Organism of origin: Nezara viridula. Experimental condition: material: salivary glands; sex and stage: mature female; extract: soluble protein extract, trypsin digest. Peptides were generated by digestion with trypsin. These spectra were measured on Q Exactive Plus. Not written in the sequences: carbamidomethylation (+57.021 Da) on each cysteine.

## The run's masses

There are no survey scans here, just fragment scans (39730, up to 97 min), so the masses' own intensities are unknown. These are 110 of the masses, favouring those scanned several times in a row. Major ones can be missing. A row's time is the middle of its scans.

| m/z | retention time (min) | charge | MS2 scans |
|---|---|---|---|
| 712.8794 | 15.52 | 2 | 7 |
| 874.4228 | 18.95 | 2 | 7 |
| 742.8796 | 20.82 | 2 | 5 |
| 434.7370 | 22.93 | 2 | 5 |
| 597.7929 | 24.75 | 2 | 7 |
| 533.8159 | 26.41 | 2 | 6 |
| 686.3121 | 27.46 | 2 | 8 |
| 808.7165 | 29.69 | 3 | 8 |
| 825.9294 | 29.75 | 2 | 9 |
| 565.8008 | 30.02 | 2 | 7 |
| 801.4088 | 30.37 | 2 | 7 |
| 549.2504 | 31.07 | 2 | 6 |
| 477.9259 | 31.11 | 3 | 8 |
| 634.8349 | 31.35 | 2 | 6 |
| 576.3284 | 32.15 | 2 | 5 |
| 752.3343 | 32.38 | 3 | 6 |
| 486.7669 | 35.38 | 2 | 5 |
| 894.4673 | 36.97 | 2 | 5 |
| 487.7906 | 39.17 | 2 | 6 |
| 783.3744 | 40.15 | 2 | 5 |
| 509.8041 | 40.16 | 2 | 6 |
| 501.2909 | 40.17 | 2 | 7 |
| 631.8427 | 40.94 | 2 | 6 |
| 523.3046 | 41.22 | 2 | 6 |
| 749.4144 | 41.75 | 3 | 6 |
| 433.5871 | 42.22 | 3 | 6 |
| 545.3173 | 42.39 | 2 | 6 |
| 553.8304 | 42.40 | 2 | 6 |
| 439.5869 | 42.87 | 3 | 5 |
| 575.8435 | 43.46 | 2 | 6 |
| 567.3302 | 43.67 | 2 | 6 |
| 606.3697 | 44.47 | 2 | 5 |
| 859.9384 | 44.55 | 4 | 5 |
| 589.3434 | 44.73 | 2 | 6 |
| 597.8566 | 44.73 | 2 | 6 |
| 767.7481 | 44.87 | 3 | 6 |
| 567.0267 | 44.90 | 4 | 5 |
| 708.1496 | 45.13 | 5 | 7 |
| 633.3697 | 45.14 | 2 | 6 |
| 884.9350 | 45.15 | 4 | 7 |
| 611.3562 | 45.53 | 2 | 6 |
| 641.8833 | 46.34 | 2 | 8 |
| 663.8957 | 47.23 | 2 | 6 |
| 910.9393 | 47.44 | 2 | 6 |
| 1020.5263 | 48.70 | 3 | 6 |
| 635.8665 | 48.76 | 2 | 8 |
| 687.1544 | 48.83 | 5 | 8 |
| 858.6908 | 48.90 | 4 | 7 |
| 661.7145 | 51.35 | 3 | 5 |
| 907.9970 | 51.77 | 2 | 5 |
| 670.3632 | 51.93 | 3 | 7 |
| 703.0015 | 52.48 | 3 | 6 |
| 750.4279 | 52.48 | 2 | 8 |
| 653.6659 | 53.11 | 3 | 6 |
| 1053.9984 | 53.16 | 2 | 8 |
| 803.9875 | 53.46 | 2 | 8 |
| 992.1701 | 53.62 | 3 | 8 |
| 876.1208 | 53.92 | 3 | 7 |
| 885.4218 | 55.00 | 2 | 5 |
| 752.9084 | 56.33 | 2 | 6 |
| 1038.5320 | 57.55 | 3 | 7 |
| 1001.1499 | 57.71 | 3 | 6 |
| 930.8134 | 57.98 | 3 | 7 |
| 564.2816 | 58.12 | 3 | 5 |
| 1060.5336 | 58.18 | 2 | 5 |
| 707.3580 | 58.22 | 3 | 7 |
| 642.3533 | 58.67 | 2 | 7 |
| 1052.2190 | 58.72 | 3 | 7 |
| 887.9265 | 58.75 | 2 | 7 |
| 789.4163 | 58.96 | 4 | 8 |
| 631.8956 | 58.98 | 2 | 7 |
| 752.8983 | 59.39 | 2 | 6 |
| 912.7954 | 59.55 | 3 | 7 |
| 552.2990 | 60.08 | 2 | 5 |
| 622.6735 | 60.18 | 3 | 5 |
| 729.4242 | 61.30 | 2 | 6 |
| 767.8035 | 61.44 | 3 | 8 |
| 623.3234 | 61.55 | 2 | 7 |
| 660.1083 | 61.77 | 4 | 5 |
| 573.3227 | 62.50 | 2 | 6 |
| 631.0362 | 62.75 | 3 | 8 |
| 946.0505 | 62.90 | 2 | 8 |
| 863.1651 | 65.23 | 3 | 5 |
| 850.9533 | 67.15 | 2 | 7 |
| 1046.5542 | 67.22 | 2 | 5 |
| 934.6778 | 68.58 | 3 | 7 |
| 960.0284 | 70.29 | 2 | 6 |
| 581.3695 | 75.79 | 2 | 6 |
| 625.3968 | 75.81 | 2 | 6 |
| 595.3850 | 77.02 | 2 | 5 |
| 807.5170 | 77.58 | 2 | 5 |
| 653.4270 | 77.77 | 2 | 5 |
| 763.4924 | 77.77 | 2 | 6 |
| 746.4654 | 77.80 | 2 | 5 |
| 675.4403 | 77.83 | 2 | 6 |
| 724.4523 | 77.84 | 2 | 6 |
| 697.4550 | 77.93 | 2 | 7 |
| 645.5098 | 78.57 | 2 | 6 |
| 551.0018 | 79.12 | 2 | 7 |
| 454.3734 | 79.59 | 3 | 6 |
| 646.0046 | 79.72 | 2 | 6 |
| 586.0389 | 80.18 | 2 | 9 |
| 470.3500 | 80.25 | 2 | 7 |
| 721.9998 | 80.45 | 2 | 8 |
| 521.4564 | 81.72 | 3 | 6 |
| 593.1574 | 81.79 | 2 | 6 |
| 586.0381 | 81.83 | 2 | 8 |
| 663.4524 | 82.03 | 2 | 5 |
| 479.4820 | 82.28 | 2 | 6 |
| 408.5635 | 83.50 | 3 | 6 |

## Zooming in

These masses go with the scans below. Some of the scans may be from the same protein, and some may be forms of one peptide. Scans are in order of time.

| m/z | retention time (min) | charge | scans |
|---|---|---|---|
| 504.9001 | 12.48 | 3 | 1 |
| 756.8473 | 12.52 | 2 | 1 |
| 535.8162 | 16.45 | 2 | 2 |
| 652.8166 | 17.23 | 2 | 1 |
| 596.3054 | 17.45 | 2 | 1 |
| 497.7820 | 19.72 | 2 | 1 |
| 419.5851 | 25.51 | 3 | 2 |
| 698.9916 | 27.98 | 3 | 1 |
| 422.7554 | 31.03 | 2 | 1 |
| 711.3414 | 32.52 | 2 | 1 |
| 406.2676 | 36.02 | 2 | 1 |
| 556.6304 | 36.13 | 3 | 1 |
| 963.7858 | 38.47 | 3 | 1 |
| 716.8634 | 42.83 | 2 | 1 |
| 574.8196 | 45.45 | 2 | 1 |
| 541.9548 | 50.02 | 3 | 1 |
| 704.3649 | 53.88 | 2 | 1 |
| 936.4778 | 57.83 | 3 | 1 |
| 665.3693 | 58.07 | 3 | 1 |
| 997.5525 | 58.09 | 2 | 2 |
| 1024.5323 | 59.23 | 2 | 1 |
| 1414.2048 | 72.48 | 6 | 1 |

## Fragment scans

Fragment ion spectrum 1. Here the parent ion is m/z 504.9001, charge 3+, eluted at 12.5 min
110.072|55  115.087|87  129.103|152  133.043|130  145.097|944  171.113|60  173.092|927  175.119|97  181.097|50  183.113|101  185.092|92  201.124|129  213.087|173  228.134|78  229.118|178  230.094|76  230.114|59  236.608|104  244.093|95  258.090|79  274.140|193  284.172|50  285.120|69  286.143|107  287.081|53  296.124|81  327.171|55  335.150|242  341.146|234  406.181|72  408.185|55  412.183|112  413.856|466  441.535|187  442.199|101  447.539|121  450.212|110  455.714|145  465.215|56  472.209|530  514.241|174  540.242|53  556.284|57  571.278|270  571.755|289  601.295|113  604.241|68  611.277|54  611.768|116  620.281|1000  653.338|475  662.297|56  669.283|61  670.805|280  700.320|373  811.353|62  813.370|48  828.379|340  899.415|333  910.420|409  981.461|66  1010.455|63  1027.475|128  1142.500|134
Leading candidate: TATPDQAQEVHCR
Confidence: 99%
From: Triosephosphate isomerase (NEZAVI_LOCUS5274, A0A9P0ECK9)
Peaks accounted for: y1 (175.12) | y2 (335.15) | y3 (472.21) | y3++ (236.61) | y4 (571.28) | y4++ (286.14) | y5 (700.32) | y6 (828.38) | y7 (899.42) | y7++ (450.21) | y8 (1027.48) | y8++ (514.24) | y9 (1142.50) | y9++ (571.76) | y10++ (620.28) | y10+++ (413.86) | y11++ (670.81) | y11+++ (447.54) | b2 (173.09) | b3 (274.14) | b8 (813.37) | y6-NH3 (811.35) | y6-NH3++ (406.18) | y8-NH3 (1010.46) | y10-H2O++ (611.28) | y10-NH3++ (611.77) | y11-NH3++ (662.30) | a2 (145.10) | int(PD-CO) (185.09) | int(PD) (213.09) | int(DQ) (244.09) | int(PDQ) (341.15) | int(PDQA) (412.18) | int(PDQAQ) (540.24) | int(PDQAQE) (669.28) | immonium H (110.07) | immonium C(cam) (133.04)
Looks chimeric with: LDGSCAPCPSGQHK/3 at m/z 505.22, with b2 (229.12) | y2 (284.17) | y5 (556.28) | b6 (604.24) | y6 (653.34) | y8 (910.42) | y9 (981.46)

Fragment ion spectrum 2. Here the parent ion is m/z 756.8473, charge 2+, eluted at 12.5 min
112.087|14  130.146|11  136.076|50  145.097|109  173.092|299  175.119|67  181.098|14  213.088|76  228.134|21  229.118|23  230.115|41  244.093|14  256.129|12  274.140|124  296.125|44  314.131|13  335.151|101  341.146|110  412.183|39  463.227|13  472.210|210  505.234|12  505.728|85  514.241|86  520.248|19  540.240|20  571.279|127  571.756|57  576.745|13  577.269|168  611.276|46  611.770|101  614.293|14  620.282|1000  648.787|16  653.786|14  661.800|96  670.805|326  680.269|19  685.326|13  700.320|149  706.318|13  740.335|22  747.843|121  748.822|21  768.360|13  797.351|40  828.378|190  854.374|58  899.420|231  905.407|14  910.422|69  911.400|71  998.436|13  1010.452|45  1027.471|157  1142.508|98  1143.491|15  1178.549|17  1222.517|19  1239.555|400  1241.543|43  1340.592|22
The same neutral mass as scan 1, in a different charge state and at about the same time. Recurring here: scan 1's y6, y7, y8, y8++, y9, y9++, y10++ and y11++.
Leading candidate: TATPDQAQEVHCR
Confidence: 99%
From: Triosephosphate isomerase (NEZAVI_LOCUS5274, A0A9P0ECK9)
Peaks accounted for: y1 (175.12) | y2 (335.15) | y3 (472.21) | y4 (571.28) | y5 (700.32) | y6 (828.38) | y7 (899.42) | y8 (1027.47) | y8++ (514.24) | y9 (1142.51) | y9++ (571.76) | y10 (1239.56) | y10++ (620.28) | y11 (1340.59) | y11++ (670.81) | y12++ (706.32) | b2 (173.09) | b3 (274.14) | b11 (1178.55) | y8-NH3 (1010.45) | y8-H2O++ (505.23) | y8-NH3++ (505.73) | y10-H2O++ (611.28) | y10-NH3++ (611.77) | y11-H2O++ (661.80) | b3-H2O (256.13) | a2 (145.10) | parent-H2O++ (747.84) | int(PD) (213.09) | int(EV) (229.12) | int(DQ) (244.09) | int(PDQ) (341.15) | int(PDQA) (412.18) | int(PDQAQ) (540.24) | immonium R-NH3 (112.09)

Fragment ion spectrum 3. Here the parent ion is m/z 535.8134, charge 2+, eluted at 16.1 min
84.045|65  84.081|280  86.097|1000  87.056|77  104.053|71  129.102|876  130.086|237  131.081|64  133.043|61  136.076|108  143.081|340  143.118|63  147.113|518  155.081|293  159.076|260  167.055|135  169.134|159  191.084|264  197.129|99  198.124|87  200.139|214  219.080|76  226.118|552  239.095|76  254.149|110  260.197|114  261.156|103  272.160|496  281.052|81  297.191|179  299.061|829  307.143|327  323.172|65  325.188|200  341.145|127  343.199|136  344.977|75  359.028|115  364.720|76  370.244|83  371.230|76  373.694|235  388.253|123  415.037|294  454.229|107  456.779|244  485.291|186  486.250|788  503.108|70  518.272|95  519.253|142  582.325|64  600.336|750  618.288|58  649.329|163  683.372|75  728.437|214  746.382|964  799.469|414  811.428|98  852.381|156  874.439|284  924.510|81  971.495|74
Leading candidate: TGLAKPDQLK
Confidence: 99%
From: Eukaryotic translation initiation factor eIF1 (NEZAVI_LOCUS5409, A0A9P0ECW4)
Peaks accounted for: y1 (147.11) | y2 (260.20) | y3 (388.25) | y5 (600.34) | y6 (728.44) | y6++ (364.72) | y7 (799.47) | y8++ (456.78) | y9++ (485.29) | b2 (159.08) | b3 (272.16) | b4 (343.20) | b7 (683.37) | b8 (811.43) | b9 (924.51) | y1-H2O (129.10) | y1-NH3 (130.09) | y3-H2O (370.24) | y3-NH3 (371.23) | y4-NH3 (486.25) | y5-H2O (582.33) | b3-H2O (254.15) | b4-H2O (325.19) | a2 (131.08) | int(AK) (200.14) | int(AKP) (297.19) | int(PDQ) (341.15) | int(PDQL) (454.23) | immonium Q-NH3 (84.05) | immonium K-NH3 (84.08) | immonium L/I (86.10)
Looks chimeric with: VPGAPPQNYK/2 at m/z 535.78, with b2 (197.13) | y5 (649.33) | y6 (746.38) | y8 (874.44) | y9 (971.50)

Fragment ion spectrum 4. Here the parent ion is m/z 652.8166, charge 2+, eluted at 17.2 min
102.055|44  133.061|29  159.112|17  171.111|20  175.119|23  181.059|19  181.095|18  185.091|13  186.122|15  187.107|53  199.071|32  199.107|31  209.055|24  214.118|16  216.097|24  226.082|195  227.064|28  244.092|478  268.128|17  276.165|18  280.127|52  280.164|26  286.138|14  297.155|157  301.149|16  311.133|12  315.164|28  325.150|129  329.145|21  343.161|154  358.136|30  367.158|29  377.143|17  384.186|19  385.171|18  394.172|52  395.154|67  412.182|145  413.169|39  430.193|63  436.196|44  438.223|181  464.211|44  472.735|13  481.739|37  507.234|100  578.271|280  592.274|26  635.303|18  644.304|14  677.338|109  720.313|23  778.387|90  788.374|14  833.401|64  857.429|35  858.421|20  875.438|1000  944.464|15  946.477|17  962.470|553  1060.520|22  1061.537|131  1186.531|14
Leading candidate: ENVSPTVAACTR
Confidence: 99%
From: Triosephosphate isomerase (NEZAVI_LOCUS5274, A0A9P0ECK9)
Peaks accounted for: y1 (175.12) | y2 (276.17) | y3 (436.20) | y4 (507.23) | y5 (578.27) | y6 (677.34) | y7 (778.39) | y8 (875.44) | y8++ (438.22) | y9 (962.47) | y9++ (481.74) | y10 (1061.54) | b2 (244.09) | b3 (343.16) | b4 (430.19) | y8-H2O (857.43) | y9-H2O (944.46) | y9-H2O++ (472.74) | b2-H2O (226.08) | b2-NH3 (227.06) | b3-H2O (325.15) | b4-H2O (412.18) | b4-NH3 (413.17) | a1 (102.06) | a2 (216.10) | a3 (315.16) | parent-NH3++ (644.30) | int(VS-CO) (159.11) | int(VA) (171.11) | int(PT-H2O) (181.10) | int(SP) (185.09) | int(NV-CO) (186.12) | int(VS) (187.11) | int(PT) (199.11) | int(NV) (214.12) | int(SPT-H2O) (268.13) | int(SPT) (286.14) | int(NVS) (301.15)

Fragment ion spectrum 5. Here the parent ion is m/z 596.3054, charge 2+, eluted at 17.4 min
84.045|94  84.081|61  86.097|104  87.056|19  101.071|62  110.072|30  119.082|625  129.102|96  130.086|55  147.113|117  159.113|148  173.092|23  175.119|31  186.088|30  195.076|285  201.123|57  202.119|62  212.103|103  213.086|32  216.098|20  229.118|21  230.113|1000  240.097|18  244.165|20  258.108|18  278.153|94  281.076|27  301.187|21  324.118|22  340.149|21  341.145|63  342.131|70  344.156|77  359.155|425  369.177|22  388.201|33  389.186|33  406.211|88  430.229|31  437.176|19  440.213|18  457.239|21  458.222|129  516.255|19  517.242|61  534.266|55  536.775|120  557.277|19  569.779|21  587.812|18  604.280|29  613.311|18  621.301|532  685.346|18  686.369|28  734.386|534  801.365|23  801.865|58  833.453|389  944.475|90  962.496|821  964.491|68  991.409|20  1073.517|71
Leading candidate: TQEVISQQMK
Confidence: 99%
From: Triosephosphate isomerase (NEZAVI_LOCUS5274, A0A9P0ECK9)
Peaks accounted for: y1 (147.11) | y2 (278.15) | y3 (406.21) | y4 (534.27) | y5 (621.30) | y6 (734.39) | y7 (833.45) | y8 (962.50) | b2 (230.11) | b3 (359.16) | b4 (458.22) | y1-H2O (129.10) | y1-NH3 (130.09) | y3-H2O (388.20) | y3-NH3 (389.19) | y4-H2O (516.26) | y4-NH3 (517.24) | y5-NH3 (604.28) | y9-H2O++ (536.78) | b2-H2O (212.10) | b2-NH3 (213.09) | b3-H2O (341.15) | b3-NH3 (342.13) | b4-H2O (440.21) | a2 (202.12) | a4 (430.23) | int(IS) (201.12) | int(SQ) (216.10) | int(EV) (229.12) | int(QE-H2O) (240.10) | int(QE) (258.11) | int(SQQ) (344.16) | int(ISQQ) (457.24) | immonium E-H2O (84.05) | immonium K-NH3 (84.08) | immonium L/I (86.10) | immonium Q (101.07)

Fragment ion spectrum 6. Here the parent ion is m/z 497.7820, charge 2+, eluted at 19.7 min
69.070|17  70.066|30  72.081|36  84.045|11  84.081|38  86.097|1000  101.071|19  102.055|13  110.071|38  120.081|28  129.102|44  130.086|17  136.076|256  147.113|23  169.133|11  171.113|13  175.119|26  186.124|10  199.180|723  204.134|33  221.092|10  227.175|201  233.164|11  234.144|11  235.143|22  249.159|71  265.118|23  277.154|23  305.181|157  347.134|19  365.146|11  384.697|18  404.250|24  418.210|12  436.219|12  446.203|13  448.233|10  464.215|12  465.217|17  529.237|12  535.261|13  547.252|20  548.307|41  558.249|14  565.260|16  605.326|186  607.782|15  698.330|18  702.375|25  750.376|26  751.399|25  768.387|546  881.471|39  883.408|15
Leading candidate: IIYGGSVTGK
Confidence: 99%
From: Triosephosphate isomerase (NEZAVI_LOCUS5274, A0A9P0ECK9)
Peaks accounted for: y1 (147.11) | y2 (204.13) | y3 (305.18) | y4 (404.25) | y6 (548.31) | y7 (605.33) | y8 (768.39) | y8++ (384.70) | y9 (881.47) | b2 (227.18) | y1-H2O (129.10) | y1-NH3 (130.09) | y2-H2O (186.12) | y8-H2O (750.38) | a2 (199.18) | int(YG) (221.09) | int(IY-CO) (249.16) | int(IY) (277.15) | int(YGGS) (365.15) | immonium V (72.08) | immonium K-NH3 (84.08) | immonium L/I (86.10) | immonium Y (136.08)

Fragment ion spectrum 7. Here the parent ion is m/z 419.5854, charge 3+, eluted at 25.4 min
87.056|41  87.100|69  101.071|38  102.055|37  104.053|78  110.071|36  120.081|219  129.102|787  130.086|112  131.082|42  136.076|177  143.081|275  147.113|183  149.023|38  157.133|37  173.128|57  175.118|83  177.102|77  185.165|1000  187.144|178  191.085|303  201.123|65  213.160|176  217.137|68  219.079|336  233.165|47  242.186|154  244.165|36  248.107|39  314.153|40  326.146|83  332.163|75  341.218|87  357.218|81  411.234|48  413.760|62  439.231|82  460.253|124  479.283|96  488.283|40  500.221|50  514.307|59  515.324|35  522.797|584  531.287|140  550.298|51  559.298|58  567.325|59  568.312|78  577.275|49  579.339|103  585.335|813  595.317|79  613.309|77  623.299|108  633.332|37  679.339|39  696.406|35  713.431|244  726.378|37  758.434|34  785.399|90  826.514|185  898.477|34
Leading candidate: none found

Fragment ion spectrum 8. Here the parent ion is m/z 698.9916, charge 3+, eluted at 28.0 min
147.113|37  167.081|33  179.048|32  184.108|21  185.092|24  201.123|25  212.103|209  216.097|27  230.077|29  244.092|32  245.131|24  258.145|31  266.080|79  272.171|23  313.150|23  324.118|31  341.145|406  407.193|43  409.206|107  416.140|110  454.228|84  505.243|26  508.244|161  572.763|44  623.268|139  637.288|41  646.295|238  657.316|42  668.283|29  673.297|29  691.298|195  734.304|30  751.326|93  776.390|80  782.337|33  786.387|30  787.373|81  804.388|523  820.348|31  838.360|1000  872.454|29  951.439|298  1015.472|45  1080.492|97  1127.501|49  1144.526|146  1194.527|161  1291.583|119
Leading candidate: FKNDGEIPNEISQDTMEK
Confidence: 99%
From: Uncharacterized protein (NEZAVI_LOCUS14732, A0A9P0HRL0)
Peaks accounted for: y1 (147.11) | y3 (407.19) | y4 (508.24) | y5 (623.27) | y6 (751.33) | y7 (838.36) | y8 (951.44) | y9 (1080.49) | y10 (1194.53) | y11 (1291.58) | y11++ (646.30) | b4 (505.24) | b6 (691.30) | b7 (804.39) | b9 (1015.47) | b10 (1144.53) | b10++ (572.76) | y2-H2O (258.15) | y6-NH3 (734.30) | y7-H2O (820.35) | y11-H2O++ (637.29) | b6-H2O (673.30) | b7-H2O (786.39) | b7-NH3 (787.37) | b10-NH3 (1127.50) | a7 (776.39) | int(PN-CO) (184.11) | int(IS) (201.12) | int(PN) (212.10) | int(SQ) (216.10) | int(ND) (230.08) | int(NE) (244.09) | int(PNE) (341.15) | int(NDGE) (416.14) | int(EIPN) (454.23)

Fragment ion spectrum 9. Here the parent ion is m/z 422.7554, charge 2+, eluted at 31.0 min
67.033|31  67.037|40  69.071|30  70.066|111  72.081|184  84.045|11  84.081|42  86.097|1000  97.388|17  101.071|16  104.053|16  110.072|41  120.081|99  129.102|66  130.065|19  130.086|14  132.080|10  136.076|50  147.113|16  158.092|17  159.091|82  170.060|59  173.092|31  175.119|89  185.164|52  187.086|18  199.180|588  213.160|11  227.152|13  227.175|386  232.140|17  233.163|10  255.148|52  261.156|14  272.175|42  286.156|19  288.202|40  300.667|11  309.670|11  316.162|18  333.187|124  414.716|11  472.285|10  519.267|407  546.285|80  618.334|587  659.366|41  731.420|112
Leading candidate: ILVWTGR
Confidence: 99%
From: Uncharacterized protein (NEZAVI_LOCUS14732, A0A9P0HRL0)
Peaks accounted for: y1 (175.12) | y2 (232.14) | y3 (333.19) | y4 (519.27) | y5 (618.33) | y5++ (309.67) | y6 (731.42) | b2 (227.18) | y1-NH3 (158.09) | y3-NH3 (316.16) | y5-H2O++ (300.67) | a2 (199.18) | int(LV-CO) (185.16) | int(LV) (213.16) | int(VW) (286.16) | immonium V (72.08) | immonium L/I (86.10) | immonium W (159.09)

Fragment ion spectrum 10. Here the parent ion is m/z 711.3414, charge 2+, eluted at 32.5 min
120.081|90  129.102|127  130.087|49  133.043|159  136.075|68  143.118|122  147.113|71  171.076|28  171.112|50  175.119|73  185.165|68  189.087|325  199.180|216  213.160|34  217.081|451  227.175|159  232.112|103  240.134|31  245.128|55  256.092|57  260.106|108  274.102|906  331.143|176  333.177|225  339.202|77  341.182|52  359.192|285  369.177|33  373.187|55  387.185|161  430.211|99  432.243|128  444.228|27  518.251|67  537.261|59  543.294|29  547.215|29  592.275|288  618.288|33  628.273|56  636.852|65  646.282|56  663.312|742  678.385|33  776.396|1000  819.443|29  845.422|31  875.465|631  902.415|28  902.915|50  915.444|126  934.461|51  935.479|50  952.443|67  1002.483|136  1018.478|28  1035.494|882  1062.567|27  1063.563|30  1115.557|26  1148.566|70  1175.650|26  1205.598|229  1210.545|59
Leading candidate: SEGLCVIACVGEK
Confidence: 99%
From: Triosephosphate isomerase (NEZAVI_LOCUS5274, A0A9P0ECK9)
Peaks accounted for: y1 (147.11) | y3 (333.18) | y4 (432.24) | y5 (592.28) | y6 (663.31) | y7 (776.40) | y8 (875.47) | y9 (1035.49) | y9++ (518.25) | y11 (1205.60) | b2 (217.08) | b3 (274.10) | b4 (387.19) | b5 (547.22) | b6 (646.28) | y1-H2O (129.10) | y1-NH3 (130.09) | b3-H2O (256.09) | b4-H2O (369.18) | b6-H2O (628.27) | a2 (189.09) | a4 (359.19) | a6 (618.29) | int(GL-CO) (143.12) | int(GL) (171.11) | int(VI-CO) (185.17) | int(VI) (213.16) | int(CV-CO) (232.11) | int(CV) (260.11) | int(GLC) (331.14) | int(LCV) (373.19) | int(GLCV) (430.21) | int(CVIA) (444.23) | immonium C(cam) (133.04)

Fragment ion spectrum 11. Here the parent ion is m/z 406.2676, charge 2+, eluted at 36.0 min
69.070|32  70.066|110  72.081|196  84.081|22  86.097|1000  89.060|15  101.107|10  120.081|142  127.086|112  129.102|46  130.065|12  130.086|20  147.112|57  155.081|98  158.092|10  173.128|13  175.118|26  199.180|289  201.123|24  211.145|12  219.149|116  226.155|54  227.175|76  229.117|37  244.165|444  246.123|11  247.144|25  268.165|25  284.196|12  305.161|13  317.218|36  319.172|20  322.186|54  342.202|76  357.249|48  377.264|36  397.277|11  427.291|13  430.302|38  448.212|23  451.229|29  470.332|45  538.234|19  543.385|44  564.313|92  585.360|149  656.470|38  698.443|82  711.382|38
Leading candidate: ILDILPK
Confidence: 90%
Close rivals: LLDLLPK (10%)
From: Cytochrome b-c1 complex subunit 10 (NEZAVI_LOCUS4183, A0A9P0EEM3)
Fragments explained for the first candidate: y1 (147.11) | y2 (244.17) | y3 (357.25) | y4 (470.33) | y5 (585.36) | y6 (698.44) | b2 (227.18) | b3 (342.20) | y1-H2O (129.10) | y1-NH3 (130.09) | y2-H2O (226.16) | a2 (199.18) | int(LD-CO) (201.12) | int(LP) (211.15) | int(LD) (229.12) | immonium P (70.07) | immonium K-NH3 (84.08) | immonium L/I (86.10) | immonium K (101.11)
Looks chimeric with: GPLLLGIK/2 at m/z 405.78, with b2 (155.08) | b3 (268.17) | y3 (317.22) | y4 (430.30) | y5 (543.39) | y6 (656.47)

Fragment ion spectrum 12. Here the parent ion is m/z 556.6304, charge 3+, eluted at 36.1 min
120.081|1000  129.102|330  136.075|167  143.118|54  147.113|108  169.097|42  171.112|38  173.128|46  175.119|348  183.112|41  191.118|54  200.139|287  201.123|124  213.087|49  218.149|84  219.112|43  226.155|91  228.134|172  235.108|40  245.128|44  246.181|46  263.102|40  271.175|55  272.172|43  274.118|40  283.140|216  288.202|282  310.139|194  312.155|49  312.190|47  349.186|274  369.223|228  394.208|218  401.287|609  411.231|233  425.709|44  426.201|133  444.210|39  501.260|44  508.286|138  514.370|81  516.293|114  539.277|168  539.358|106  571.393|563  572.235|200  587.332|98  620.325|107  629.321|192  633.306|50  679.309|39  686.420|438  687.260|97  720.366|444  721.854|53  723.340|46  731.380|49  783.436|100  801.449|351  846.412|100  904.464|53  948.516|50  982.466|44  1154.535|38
Leading candidate: KPGQPPDFDDGLILR
Confidence: 99%
From: Developmentally-regulated GTP-binding protein 2 (NEZAVI_LOCUS394, A0A9P0H0Q9)
Peaks accounted for: y1 (175.12) | y2 (288.20) | y3 (401.29) | y4 (514.37) | y5 (571.39) | y6 (686.42) | y7 (801.45) | y8 (948.52) | y11++ (629.32) | b2 (226.16) | b4 (411.23) | b5 (508.29) | b7 (720.37) | b9 (982.47) | y2-NH3 (271.18) | y7-H2O (783.44) | y11-H2O++ (620.33) | b4-NH3 (394.21) | b6-H2O (587.33) | b8-NH3++ (425.71) | int(GL-CO) (143.12) | int(GL) (171.11) | int(PD) (213.09) | int(DF-CO) (235.11) | int(DF) (263.10) | int(PGQ) (283.14) | int(PPD) (310.14) | int(PPDFD) (572.24) | int(PPDFDD) (687.26) | immonium F (120.08)

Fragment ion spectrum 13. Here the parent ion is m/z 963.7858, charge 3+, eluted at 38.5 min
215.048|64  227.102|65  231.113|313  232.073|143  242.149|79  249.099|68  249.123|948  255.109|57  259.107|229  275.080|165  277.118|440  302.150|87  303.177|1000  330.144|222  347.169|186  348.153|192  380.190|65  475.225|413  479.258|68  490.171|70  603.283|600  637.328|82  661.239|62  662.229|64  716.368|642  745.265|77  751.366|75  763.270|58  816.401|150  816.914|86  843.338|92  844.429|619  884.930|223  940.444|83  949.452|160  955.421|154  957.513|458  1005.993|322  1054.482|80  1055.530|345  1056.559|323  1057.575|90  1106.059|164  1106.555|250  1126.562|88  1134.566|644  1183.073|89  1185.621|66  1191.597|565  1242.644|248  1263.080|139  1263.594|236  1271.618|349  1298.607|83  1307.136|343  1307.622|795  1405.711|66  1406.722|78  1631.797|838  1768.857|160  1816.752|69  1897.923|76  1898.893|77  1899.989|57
Leading candidate: EFACNGTVIEHPEYGEVLQLQGDQR
Confidence: 99%
From: Eukaryotic translation initiation factor eIF1 (NEZAVI_LOCUS5409, A0A9P0ECW4)
Peaks accounted for: y2 (303.18) | y4 (475.23) | y5 (603.28) | y5++ (302.15) | y6 (716.37) | y7 (844.43) | y8 (957.51) | y8++ (479.26) | y9 (1056.56) | y10 (1185.62) | y11 (1242.64) | y12 (1405.71) | y14 (1631.80) | y14++ (816.40) | y15 (1768.86) | y15++ (884.93) | y16 (1897.92) | y16++ (949.45) | y17++ (1005.99) | y18++ (1055.53) | y19++ (1106.06) | y20++ (1134.57) | y21++ (1191.60) | y22++ (1271.62) | y23++ (1307.14) | b2 (277.12) | b3 (348.15) | y16-H2O++ (940.44) | y21-NH3++ (1183.07) | y22-NH3++ (1263.08) | y23-NH3++ (1298.61) | b2-H2O (259.11) | b3-H2O (330.14) | b4-H2O (490.17) | b6-H2O (661.24) | b6-NH3 (662.23) | b7-NH3 (763.27) | b16-NH3 (1816.75) | a2 (249.12) | int(PE) (227.10) | int(AC) (232.07) | int(LQ) (242.15) | int(CN) (275.08) | int(IEH) (380.19) | y19++ isotope (1106.56) | y12 isotope (1406.72)

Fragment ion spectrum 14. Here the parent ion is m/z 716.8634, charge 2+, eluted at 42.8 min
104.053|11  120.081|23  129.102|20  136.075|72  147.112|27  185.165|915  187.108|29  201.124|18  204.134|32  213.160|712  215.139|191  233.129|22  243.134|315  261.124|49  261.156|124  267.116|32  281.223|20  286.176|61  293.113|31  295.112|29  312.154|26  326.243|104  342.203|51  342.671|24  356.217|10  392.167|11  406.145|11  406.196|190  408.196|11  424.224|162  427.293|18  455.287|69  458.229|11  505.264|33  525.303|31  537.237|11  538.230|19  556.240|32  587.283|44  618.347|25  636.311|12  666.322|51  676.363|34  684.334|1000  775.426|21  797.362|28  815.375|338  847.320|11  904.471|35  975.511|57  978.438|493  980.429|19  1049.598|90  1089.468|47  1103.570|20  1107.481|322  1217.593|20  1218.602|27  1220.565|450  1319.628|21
Leading candidate: LVLEYMPYYGGK
Confidence: 99%
From: Cytochrome b-c1 complex subunit 10 (NEZAVI_LOCUS4183, A0A9P0EEM3)
Peaks accounted for: y1 (147.11) | y2 (204.13) | y3 (261.16) | y5 (587.28) | y6 (684.33) | y6++ (342.67) | y7 (815.38) | y8 (978.44) | y9 (1107.48) | y10 (1220.57) | y11 (1319.63) | b2 (213.16) | b3 (326.24) | b4 (455.29) | b5 (618.35) | y1-H2O (129.10) | y2-NH3 (187.11) | y9-H2O (1089.47) | a2 (185.17) | a4 (427.29) | int(LE-CO) (215.14) | int(PY-CO) (233.13) | int(LE) (243.13) | int(PY) (261.12) | int(YM-CO) (267.12) | int(EY) (293.11) | int(YM) (295.11) | int(VLE) (342.20) | int(YMP) (392.17) | int(LEY) (406.20) | int(VLEY) (505.26) | int(LEYM) (537.24) | int(PYYGG) (538.23) | immonium M (104.05) | immonium Y (136.08)

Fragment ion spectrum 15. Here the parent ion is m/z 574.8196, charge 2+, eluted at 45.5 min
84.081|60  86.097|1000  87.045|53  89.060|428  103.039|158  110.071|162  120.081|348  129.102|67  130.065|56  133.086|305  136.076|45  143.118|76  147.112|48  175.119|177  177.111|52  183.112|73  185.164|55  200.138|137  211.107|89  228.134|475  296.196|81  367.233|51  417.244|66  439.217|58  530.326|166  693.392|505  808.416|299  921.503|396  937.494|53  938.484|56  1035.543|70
Leading candidate: LNLDYLLER
Confidence: 99%
From: Developmentally-regulated GTP-binding protein 2 (NEZAVI_LOCUS394, A0A9P0H0Q9)
Peaks accounted for: y1 (175.12) | y3 (417.24) | y4 (530.33) | y5 (693.39) | y6 (808.42) | y7 (921.50) | y8 (1035.54) | b2 (228.13) | b2-NH3 (211.11) | b4-NH3 (439.22) | a2 (200.14) | immonium L/I (86.10) | immonium Y (136.08)

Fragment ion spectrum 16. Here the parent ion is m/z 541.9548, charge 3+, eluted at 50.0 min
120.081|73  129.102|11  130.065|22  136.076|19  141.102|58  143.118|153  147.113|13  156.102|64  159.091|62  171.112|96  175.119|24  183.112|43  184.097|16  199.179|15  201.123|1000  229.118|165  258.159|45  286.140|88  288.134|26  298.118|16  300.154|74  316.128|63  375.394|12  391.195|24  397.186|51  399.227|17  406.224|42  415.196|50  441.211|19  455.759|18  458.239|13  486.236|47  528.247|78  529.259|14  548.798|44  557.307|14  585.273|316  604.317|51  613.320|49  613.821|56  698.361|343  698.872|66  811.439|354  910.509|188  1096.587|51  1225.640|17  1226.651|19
Leading candidate: DIGIEWVILGHSER
Confidence: 99%
From: Triosephosphate isomerase (NEZAVI_LOCUS5274, A0A9P0ECK9)
Peaks accounted for: y1 (175.12) | y3 (391.20) | y4 (528.25) | y5 (585.27) | y6 (698.36) | y7 (811.44) | y7++ (406.22) | y8 (910.51) | y8++ (455.76) | y9++ (548.80) | y10 (1225.64) | y10++ (613.32) | b2 (229.12) | b3 (286.14) | b4 (399.23) | b10 (1096.59) | y10-H2O++ (604.32) | a2 (201.12) | int(IG-CO) (143.12) | int(IG) (171.11) | int(EW-CO) (288.13) | int(EW-H2O) (298.12) | int(GIE) (300.15) | int(EW) (316.13) | int(EWV-H2O) (397.19) | int(EWV) (415.20) | int(GIEW) (486.24) | immonium W (159.09) | y10++ isotope (613.82) | y10 isotope (1226.65)

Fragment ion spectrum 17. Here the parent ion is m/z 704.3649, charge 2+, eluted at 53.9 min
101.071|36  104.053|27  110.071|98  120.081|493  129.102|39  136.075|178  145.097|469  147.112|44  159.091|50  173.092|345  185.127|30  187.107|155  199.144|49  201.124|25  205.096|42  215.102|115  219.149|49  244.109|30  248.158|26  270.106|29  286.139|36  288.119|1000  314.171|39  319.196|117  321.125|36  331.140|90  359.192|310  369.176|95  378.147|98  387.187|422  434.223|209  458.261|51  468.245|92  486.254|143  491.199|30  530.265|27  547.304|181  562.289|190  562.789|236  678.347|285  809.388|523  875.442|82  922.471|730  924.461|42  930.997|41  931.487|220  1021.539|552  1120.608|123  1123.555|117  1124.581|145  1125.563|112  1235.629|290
Leading candidate: TADVVLMMLDATK
Confidence: 99%
From: Developmentally-regulated GTP-binding protein 2 (NEZAVI_LOCUS394, A0A9P0H0Q9)
Peaks accounted for: y1 (147.11) | y2 (248.16) | y3 (319.20) | y4 (434.22) | y5 (547.30) | y6 (678.35) | y7 (809.39) | y8 (922.47) | y9 (1021.54) | y10 (1120.61) | y11 (1235.63) | b2 (173.09) | b3 (288.12) | b4 (387.19) | b5 (486.25) | y1-H2O (129.10) | b3-H2O (270.11) | b4-H2O (369.18) | b5-H2O (468.25) | a2 (145.10) | a4 (359.19) | a5 (458.26) | int(DV-CO) (187.11) | int(VV) (199.14) | int(DV) (215.10) | int(ADV) (286.14) | int(DVV) (314.17) | int(MMLD) (491.20) | immonium M (104.05)

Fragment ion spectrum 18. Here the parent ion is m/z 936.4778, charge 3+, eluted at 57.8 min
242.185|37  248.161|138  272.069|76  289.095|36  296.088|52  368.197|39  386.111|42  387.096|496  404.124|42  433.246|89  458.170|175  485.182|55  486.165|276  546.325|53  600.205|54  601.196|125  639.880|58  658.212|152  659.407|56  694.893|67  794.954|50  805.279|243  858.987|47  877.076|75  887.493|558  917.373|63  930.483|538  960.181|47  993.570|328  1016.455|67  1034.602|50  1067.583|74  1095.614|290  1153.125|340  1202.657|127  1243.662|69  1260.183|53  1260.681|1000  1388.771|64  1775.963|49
Leading candidate: QCDVDGFLVGGASLKPEFIDIINATK
Confidence: 99%
From: Triosephosphate isomerase (NEZAVI_LOCUS5274, A0A9P0ECK9)
Peaks accounted for: y2 (248.16) | y4 (433.25) | y5 (546.33) | y6 (659.41) | y9 (1034.60) | y11 (1260.68) | y12 (1388.77) | y12++ (694.89) | y14++ (794.95) | y16++ (858.99) | y17++ (887.49) | y19++ (993.57) | y21++ (1095.61) | y22++ (1153.13) | y23++ (1202.66) | y24++ (1260.18) | b2 (289.10) | b3 (404.12) | y11-NH3 (1243.66) | b2-NH3 (272.07) | b3-H2O (386.11) | b3-NH3 (387.10) | b4-H2O (485.18) | b4-NH3 (486.17) | b5-H2O (600.21) | b5-NH3 (601.20) | b6-NH3 (658.21) | b7-NH3 (805.28) | b8-H2O (917.37) | b9-H2O (1016.46) | parent-H2O+++ (930.48) | int(LK) (242.19)

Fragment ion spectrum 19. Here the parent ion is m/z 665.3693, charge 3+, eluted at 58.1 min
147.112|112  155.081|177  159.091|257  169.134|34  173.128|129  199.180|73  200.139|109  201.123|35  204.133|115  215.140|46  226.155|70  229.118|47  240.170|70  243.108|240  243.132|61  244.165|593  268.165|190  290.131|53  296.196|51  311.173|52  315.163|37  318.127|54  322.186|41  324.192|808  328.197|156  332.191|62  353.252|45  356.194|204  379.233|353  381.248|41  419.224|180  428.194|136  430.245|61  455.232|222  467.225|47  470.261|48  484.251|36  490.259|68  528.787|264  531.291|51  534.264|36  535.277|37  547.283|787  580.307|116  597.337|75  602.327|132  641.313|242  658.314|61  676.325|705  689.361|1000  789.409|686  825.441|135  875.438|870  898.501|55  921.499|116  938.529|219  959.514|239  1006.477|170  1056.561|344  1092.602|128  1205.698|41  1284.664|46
Leading candidate: GANIQLLDLPGIIEGASQGK
Confidence: 99%
From: Developmentally-regulated GTP-binding protein 2 (NEZAVI_LOCUS394, A0A9P0H0Q9)
Peaks accounted for: y1 (147.11) | y2 (204.13) | y3 (332.19) | y4 (419.22) | y5 (490.26) | y6 (547.28) | y7 (676.33) | y8 (789.41) | y10 (959.51) | y11 (1056.56) | y11++ (528.79) | y13 (1284.66) | b3 (243.11) | b4 (356.19) | b5 (484.25) | b6 (597.34) | b8 (825.44) | b9 (938.53) | b11 (1092.60) | b12 (1205.70) | y3-NH3 (315.16) | y7-H2O (658.31) | b5-NH3 (467.23) | b6-NH3 (580.31) | b9-NH3 (921.50) | a4 (328.20) | int(PG) (155.08) | int(LD-CO) (201.12) | int(IE-CO) (215.14) | int(LD) (229.12) | int(IE) (243.13) | int(LPG) (268.17) | int(LPGI) (381.25) | int(QLLD) (470.26)

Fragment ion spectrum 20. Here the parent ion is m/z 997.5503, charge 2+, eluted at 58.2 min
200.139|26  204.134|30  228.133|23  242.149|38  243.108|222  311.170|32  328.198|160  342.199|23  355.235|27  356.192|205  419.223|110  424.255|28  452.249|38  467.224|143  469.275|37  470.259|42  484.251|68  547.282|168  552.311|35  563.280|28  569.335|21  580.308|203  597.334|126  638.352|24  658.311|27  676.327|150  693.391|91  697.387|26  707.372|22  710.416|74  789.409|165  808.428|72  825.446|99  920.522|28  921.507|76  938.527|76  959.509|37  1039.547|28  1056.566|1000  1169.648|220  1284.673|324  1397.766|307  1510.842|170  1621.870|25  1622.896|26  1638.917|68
Same neutral mass as scan 19, at another charge and at about the same time. Shared peaks include scan 19's y2, y4, y6, y7, y8, y10, y11 and y13.
Leading candidate: GANIQLLDLPGIIEGASQGK
Confidence: 99%
From: Developmentally-regulated GTP-binding protein 2 (NEZAVI_LOCUS394, A0A9P0H0Q9)
Peaks accounted for: y2 (204.13) | y4 (419.22) | y6 (547.28) | y7 (676.33) | y8 (789.41) | y10 (959.51) | y11 (1056.57) | y12 (1169.65) | y13 (1284.67) | y14 (1397.77) | y15 (1510.84) | b3 (243.11) | b4 (356.19) | b5 (484.25) | b6 (597.33) | b7 (710.42) | b8 (825.45) | b9 (938.53) | y7-H2O (658.31) | y11-NH3 (1039.55) | y16-NH3 (1621.87) | b5-NH3 (467.22) | b6-NH3 (580.31) | b7-NH3 (693.39) | b9-H2O (920.52) | b9-NH3 (921.51) | a4 (328.20) | a6 (569.34) | int(NI-CO) (200.14) | int(NI) (228.13) | int(IQ) (242.15) | int(LLD) (342.20) | int(IQL) (355.24) | int(NIQL) (469.28) | int(QLLD) (470.26)

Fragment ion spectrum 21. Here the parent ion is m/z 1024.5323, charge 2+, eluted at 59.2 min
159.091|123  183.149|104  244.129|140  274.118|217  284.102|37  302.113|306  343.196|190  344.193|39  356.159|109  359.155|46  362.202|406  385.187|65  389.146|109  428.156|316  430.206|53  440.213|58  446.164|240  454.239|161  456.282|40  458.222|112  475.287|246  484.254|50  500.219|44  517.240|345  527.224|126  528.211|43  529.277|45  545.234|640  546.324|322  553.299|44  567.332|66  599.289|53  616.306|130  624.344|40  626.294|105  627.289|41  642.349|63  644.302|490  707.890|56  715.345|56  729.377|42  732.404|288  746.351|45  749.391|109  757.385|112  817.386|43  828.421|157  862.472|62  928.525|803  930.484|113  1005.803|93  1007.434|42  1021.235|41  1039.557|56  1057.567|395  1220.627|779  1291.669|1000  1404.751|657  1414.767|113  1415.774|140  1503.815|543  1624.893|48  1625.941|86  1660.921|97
Leading candidate: DWSGVVIAYEPVWAIGTGK
Confidence: 99%
From: Triosephosphate isomerase (NEZAVI_LOCUS5274, A0A9P0ECK9)
Peaks accounted for: y4 (362.20) | y5 (475.29) | y6 (546.32) | y7 (732.40) | y9 (928.53) | y10 (1057.57) | y11 (1220.63) | y12 (1291.67) | y13 (1404.75) | y14 (1503.82) | b2 (302.11) | b3 (389.15) | b4 (446.16) | b5 (545.23) | b6 (644.30) | b7 (757.39) | b8 (828.42) | y4-H2O (344.19) | y10-H2O (1039.56) | b2-H2O (284.10) | b4-H2O (428.16) | b5-H2O (527.22) | b6-H2O (626.29) | a2 (274.12) | a5 (517.24) | a6 (616.31) | int(SGV) (244.13) | int(SGVV) (343.20) | int(WSGV) (430.21) | int(PVWAI) (567.33) | immonium W (159.09)

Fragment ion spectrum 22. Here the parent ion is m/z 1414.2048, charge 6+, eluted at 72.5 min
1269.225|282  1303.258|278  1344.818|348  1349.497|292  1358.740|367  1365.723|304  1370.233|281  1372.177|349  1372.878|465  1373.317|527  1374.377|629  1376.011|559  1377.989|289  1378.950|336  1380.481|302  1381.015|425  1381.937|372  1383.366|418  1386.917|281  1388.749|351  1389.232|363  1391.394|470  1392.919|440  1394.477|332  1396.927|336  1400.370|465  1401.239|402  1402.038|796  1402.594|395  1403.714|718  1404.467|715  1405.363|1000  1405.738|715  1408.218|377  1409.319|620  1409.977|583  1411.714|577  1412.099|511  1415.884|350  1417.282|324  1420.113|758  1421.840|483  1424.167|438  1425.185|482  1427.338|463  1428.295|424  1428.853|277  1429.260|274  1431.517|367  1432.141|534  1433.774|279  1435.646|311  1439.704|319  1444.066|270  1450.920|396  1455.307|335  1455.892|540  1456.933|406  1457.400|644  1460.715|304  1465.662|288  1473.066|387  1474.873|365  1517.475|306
Leading candidate: none found

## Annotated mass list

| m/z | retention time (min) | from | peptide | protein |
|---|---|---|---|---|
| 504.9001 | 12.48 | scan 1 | TATPDQAQEVHCR | Triosephosphate isomerase (A0A9P0ECK9) |
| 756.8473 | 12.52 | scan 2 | TATPDQAQEVHCR | Triosephosphate isomerase (A0A9P0ECK9) |
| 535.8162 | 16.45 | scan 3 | TGLAKPDQLK | Eukaryotic translation initiation factor eIF1 (A0A9P0ECW4) |
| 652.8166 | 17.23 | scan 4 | ENVSPTVAACTR | Triosephosphate isomerase (A0A9P0ECK9) |
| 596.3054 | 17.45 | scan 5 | TQEVISQQMK | Triosephosphate isomerase (A0A9P0ECK9) |
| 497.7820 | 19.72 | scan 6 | IIYGGSVTGK | Triosephosphate isomerase (A0A9P0ECK9) |
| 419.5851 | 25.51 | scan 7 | not assigned | - |
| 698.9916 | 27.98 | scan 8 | FKNDGEIPNEISQDTMEK | Uncharacterized protein (A0A9P0HRL0) |
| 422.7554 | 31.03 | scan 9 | ILVWTGR | Uncharacterized protein (A0A9P0HRL0) |
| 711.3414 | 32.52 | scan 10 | SEGLCVIACVGEK | Triosephosphate isomerase (A0A9P0ECK9) |
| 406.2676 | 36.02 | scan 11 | ILDILPK | Cytochrome b-c1 complex subunit 10 (A0A9P0EEM3) |
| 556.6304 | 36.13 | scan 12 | KPGQPPDFDDGLILR | Developmentally-regulated GTP-binding protein 2 (A0A9P0H0Q9) |
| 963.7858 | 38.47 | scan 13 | EFACNGTVIEHPEYGEVLQLQGDQR | Eukaryotic translation initiation factor eIF1 (A0A9P0ECW4) |
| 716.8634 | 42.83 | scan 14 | LVLEYMPYYGGK | Cytochrome b-c1 complex subunit 10 (A0A9P0EEM3) |
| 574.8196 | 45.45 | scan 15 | LNLDYLLER | Developmentally-regulated GTP-binding protein 2 (A0A9P0H0Q9) |
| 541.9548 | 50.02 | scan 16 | DIGIEWVILGHSER | Triosephosphate isomerase (A0A9P0ECK9) |
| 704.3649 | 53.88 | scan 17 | TADVVLMMLDATK | Developmentally-regulated GTP-binding protein 2 (A0A9P0H0Q9) |
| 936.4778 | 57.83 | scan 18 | QCDVDGFLVGGASLKPEFIDIINATK | Triosephosphate isomerase (A0A9P0ECK9) |
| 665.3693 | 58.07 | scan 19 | GANIQLLDLPGIIEGASQGK | Developmentally-regulated GTP-binding protein 2 (A0A9P0H0Q9) |
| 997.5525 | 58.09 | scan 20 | GANIQLLDLPGIIEGASQGK | Developmentally-regulated GTP-binding protein 2 (A0A9P0H0Q9) |
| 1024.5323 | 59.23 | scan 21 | DWSGVVIAYEPVWAIGTGK | Triosephosphate isomerase (A0A9P0ECK9) |
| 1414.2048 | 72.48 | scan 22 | not assigned | - |

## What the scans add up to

- Scans 1, 2, 4, 5, 6, 10, 16, 18 and 21: 8 peptides of Triosephosphate isomerase (NEZAVI_LOCUS5274, A0A9P0ECK9). These scans cover residues 170-183, 203-215, 224-233, 241-272, 279-300 and 308-333 of its 335 residues.
- Scans 3 and 13: 2 peptides of Eukaryotic translation initiation factor eIF1 (NEZAVI_LOCUS5409, A0A9P0ECW4). These scans cover residues 63-87 and 97-106 of its 110 residues.
- Scans 8 and 9: 2 peptides of Uncharacterized protein (NEZAVI_LOCUS14732, A0A9P0HRL0). These scans cover residues 64-88 of its 142 residues.
- Scans 11 and 14: 2 peptides of Cytochrome b-c1 complex subunit 10 (NEZAVI_LOCUS4183, A0A9P0EEM3). These scans cover residues 6-12 and 36-47 of its 54 residues.
- Scans 12, 15, 17, 19 and 20: 4 peptides of Developmentally-regulated GTP-binding protein 2 (NEZAVI_LOCUS394, A0A9P0H0Q9). These scans cover residues 107-126, 138-150, 273-281 and 295-309 of its 363 residues.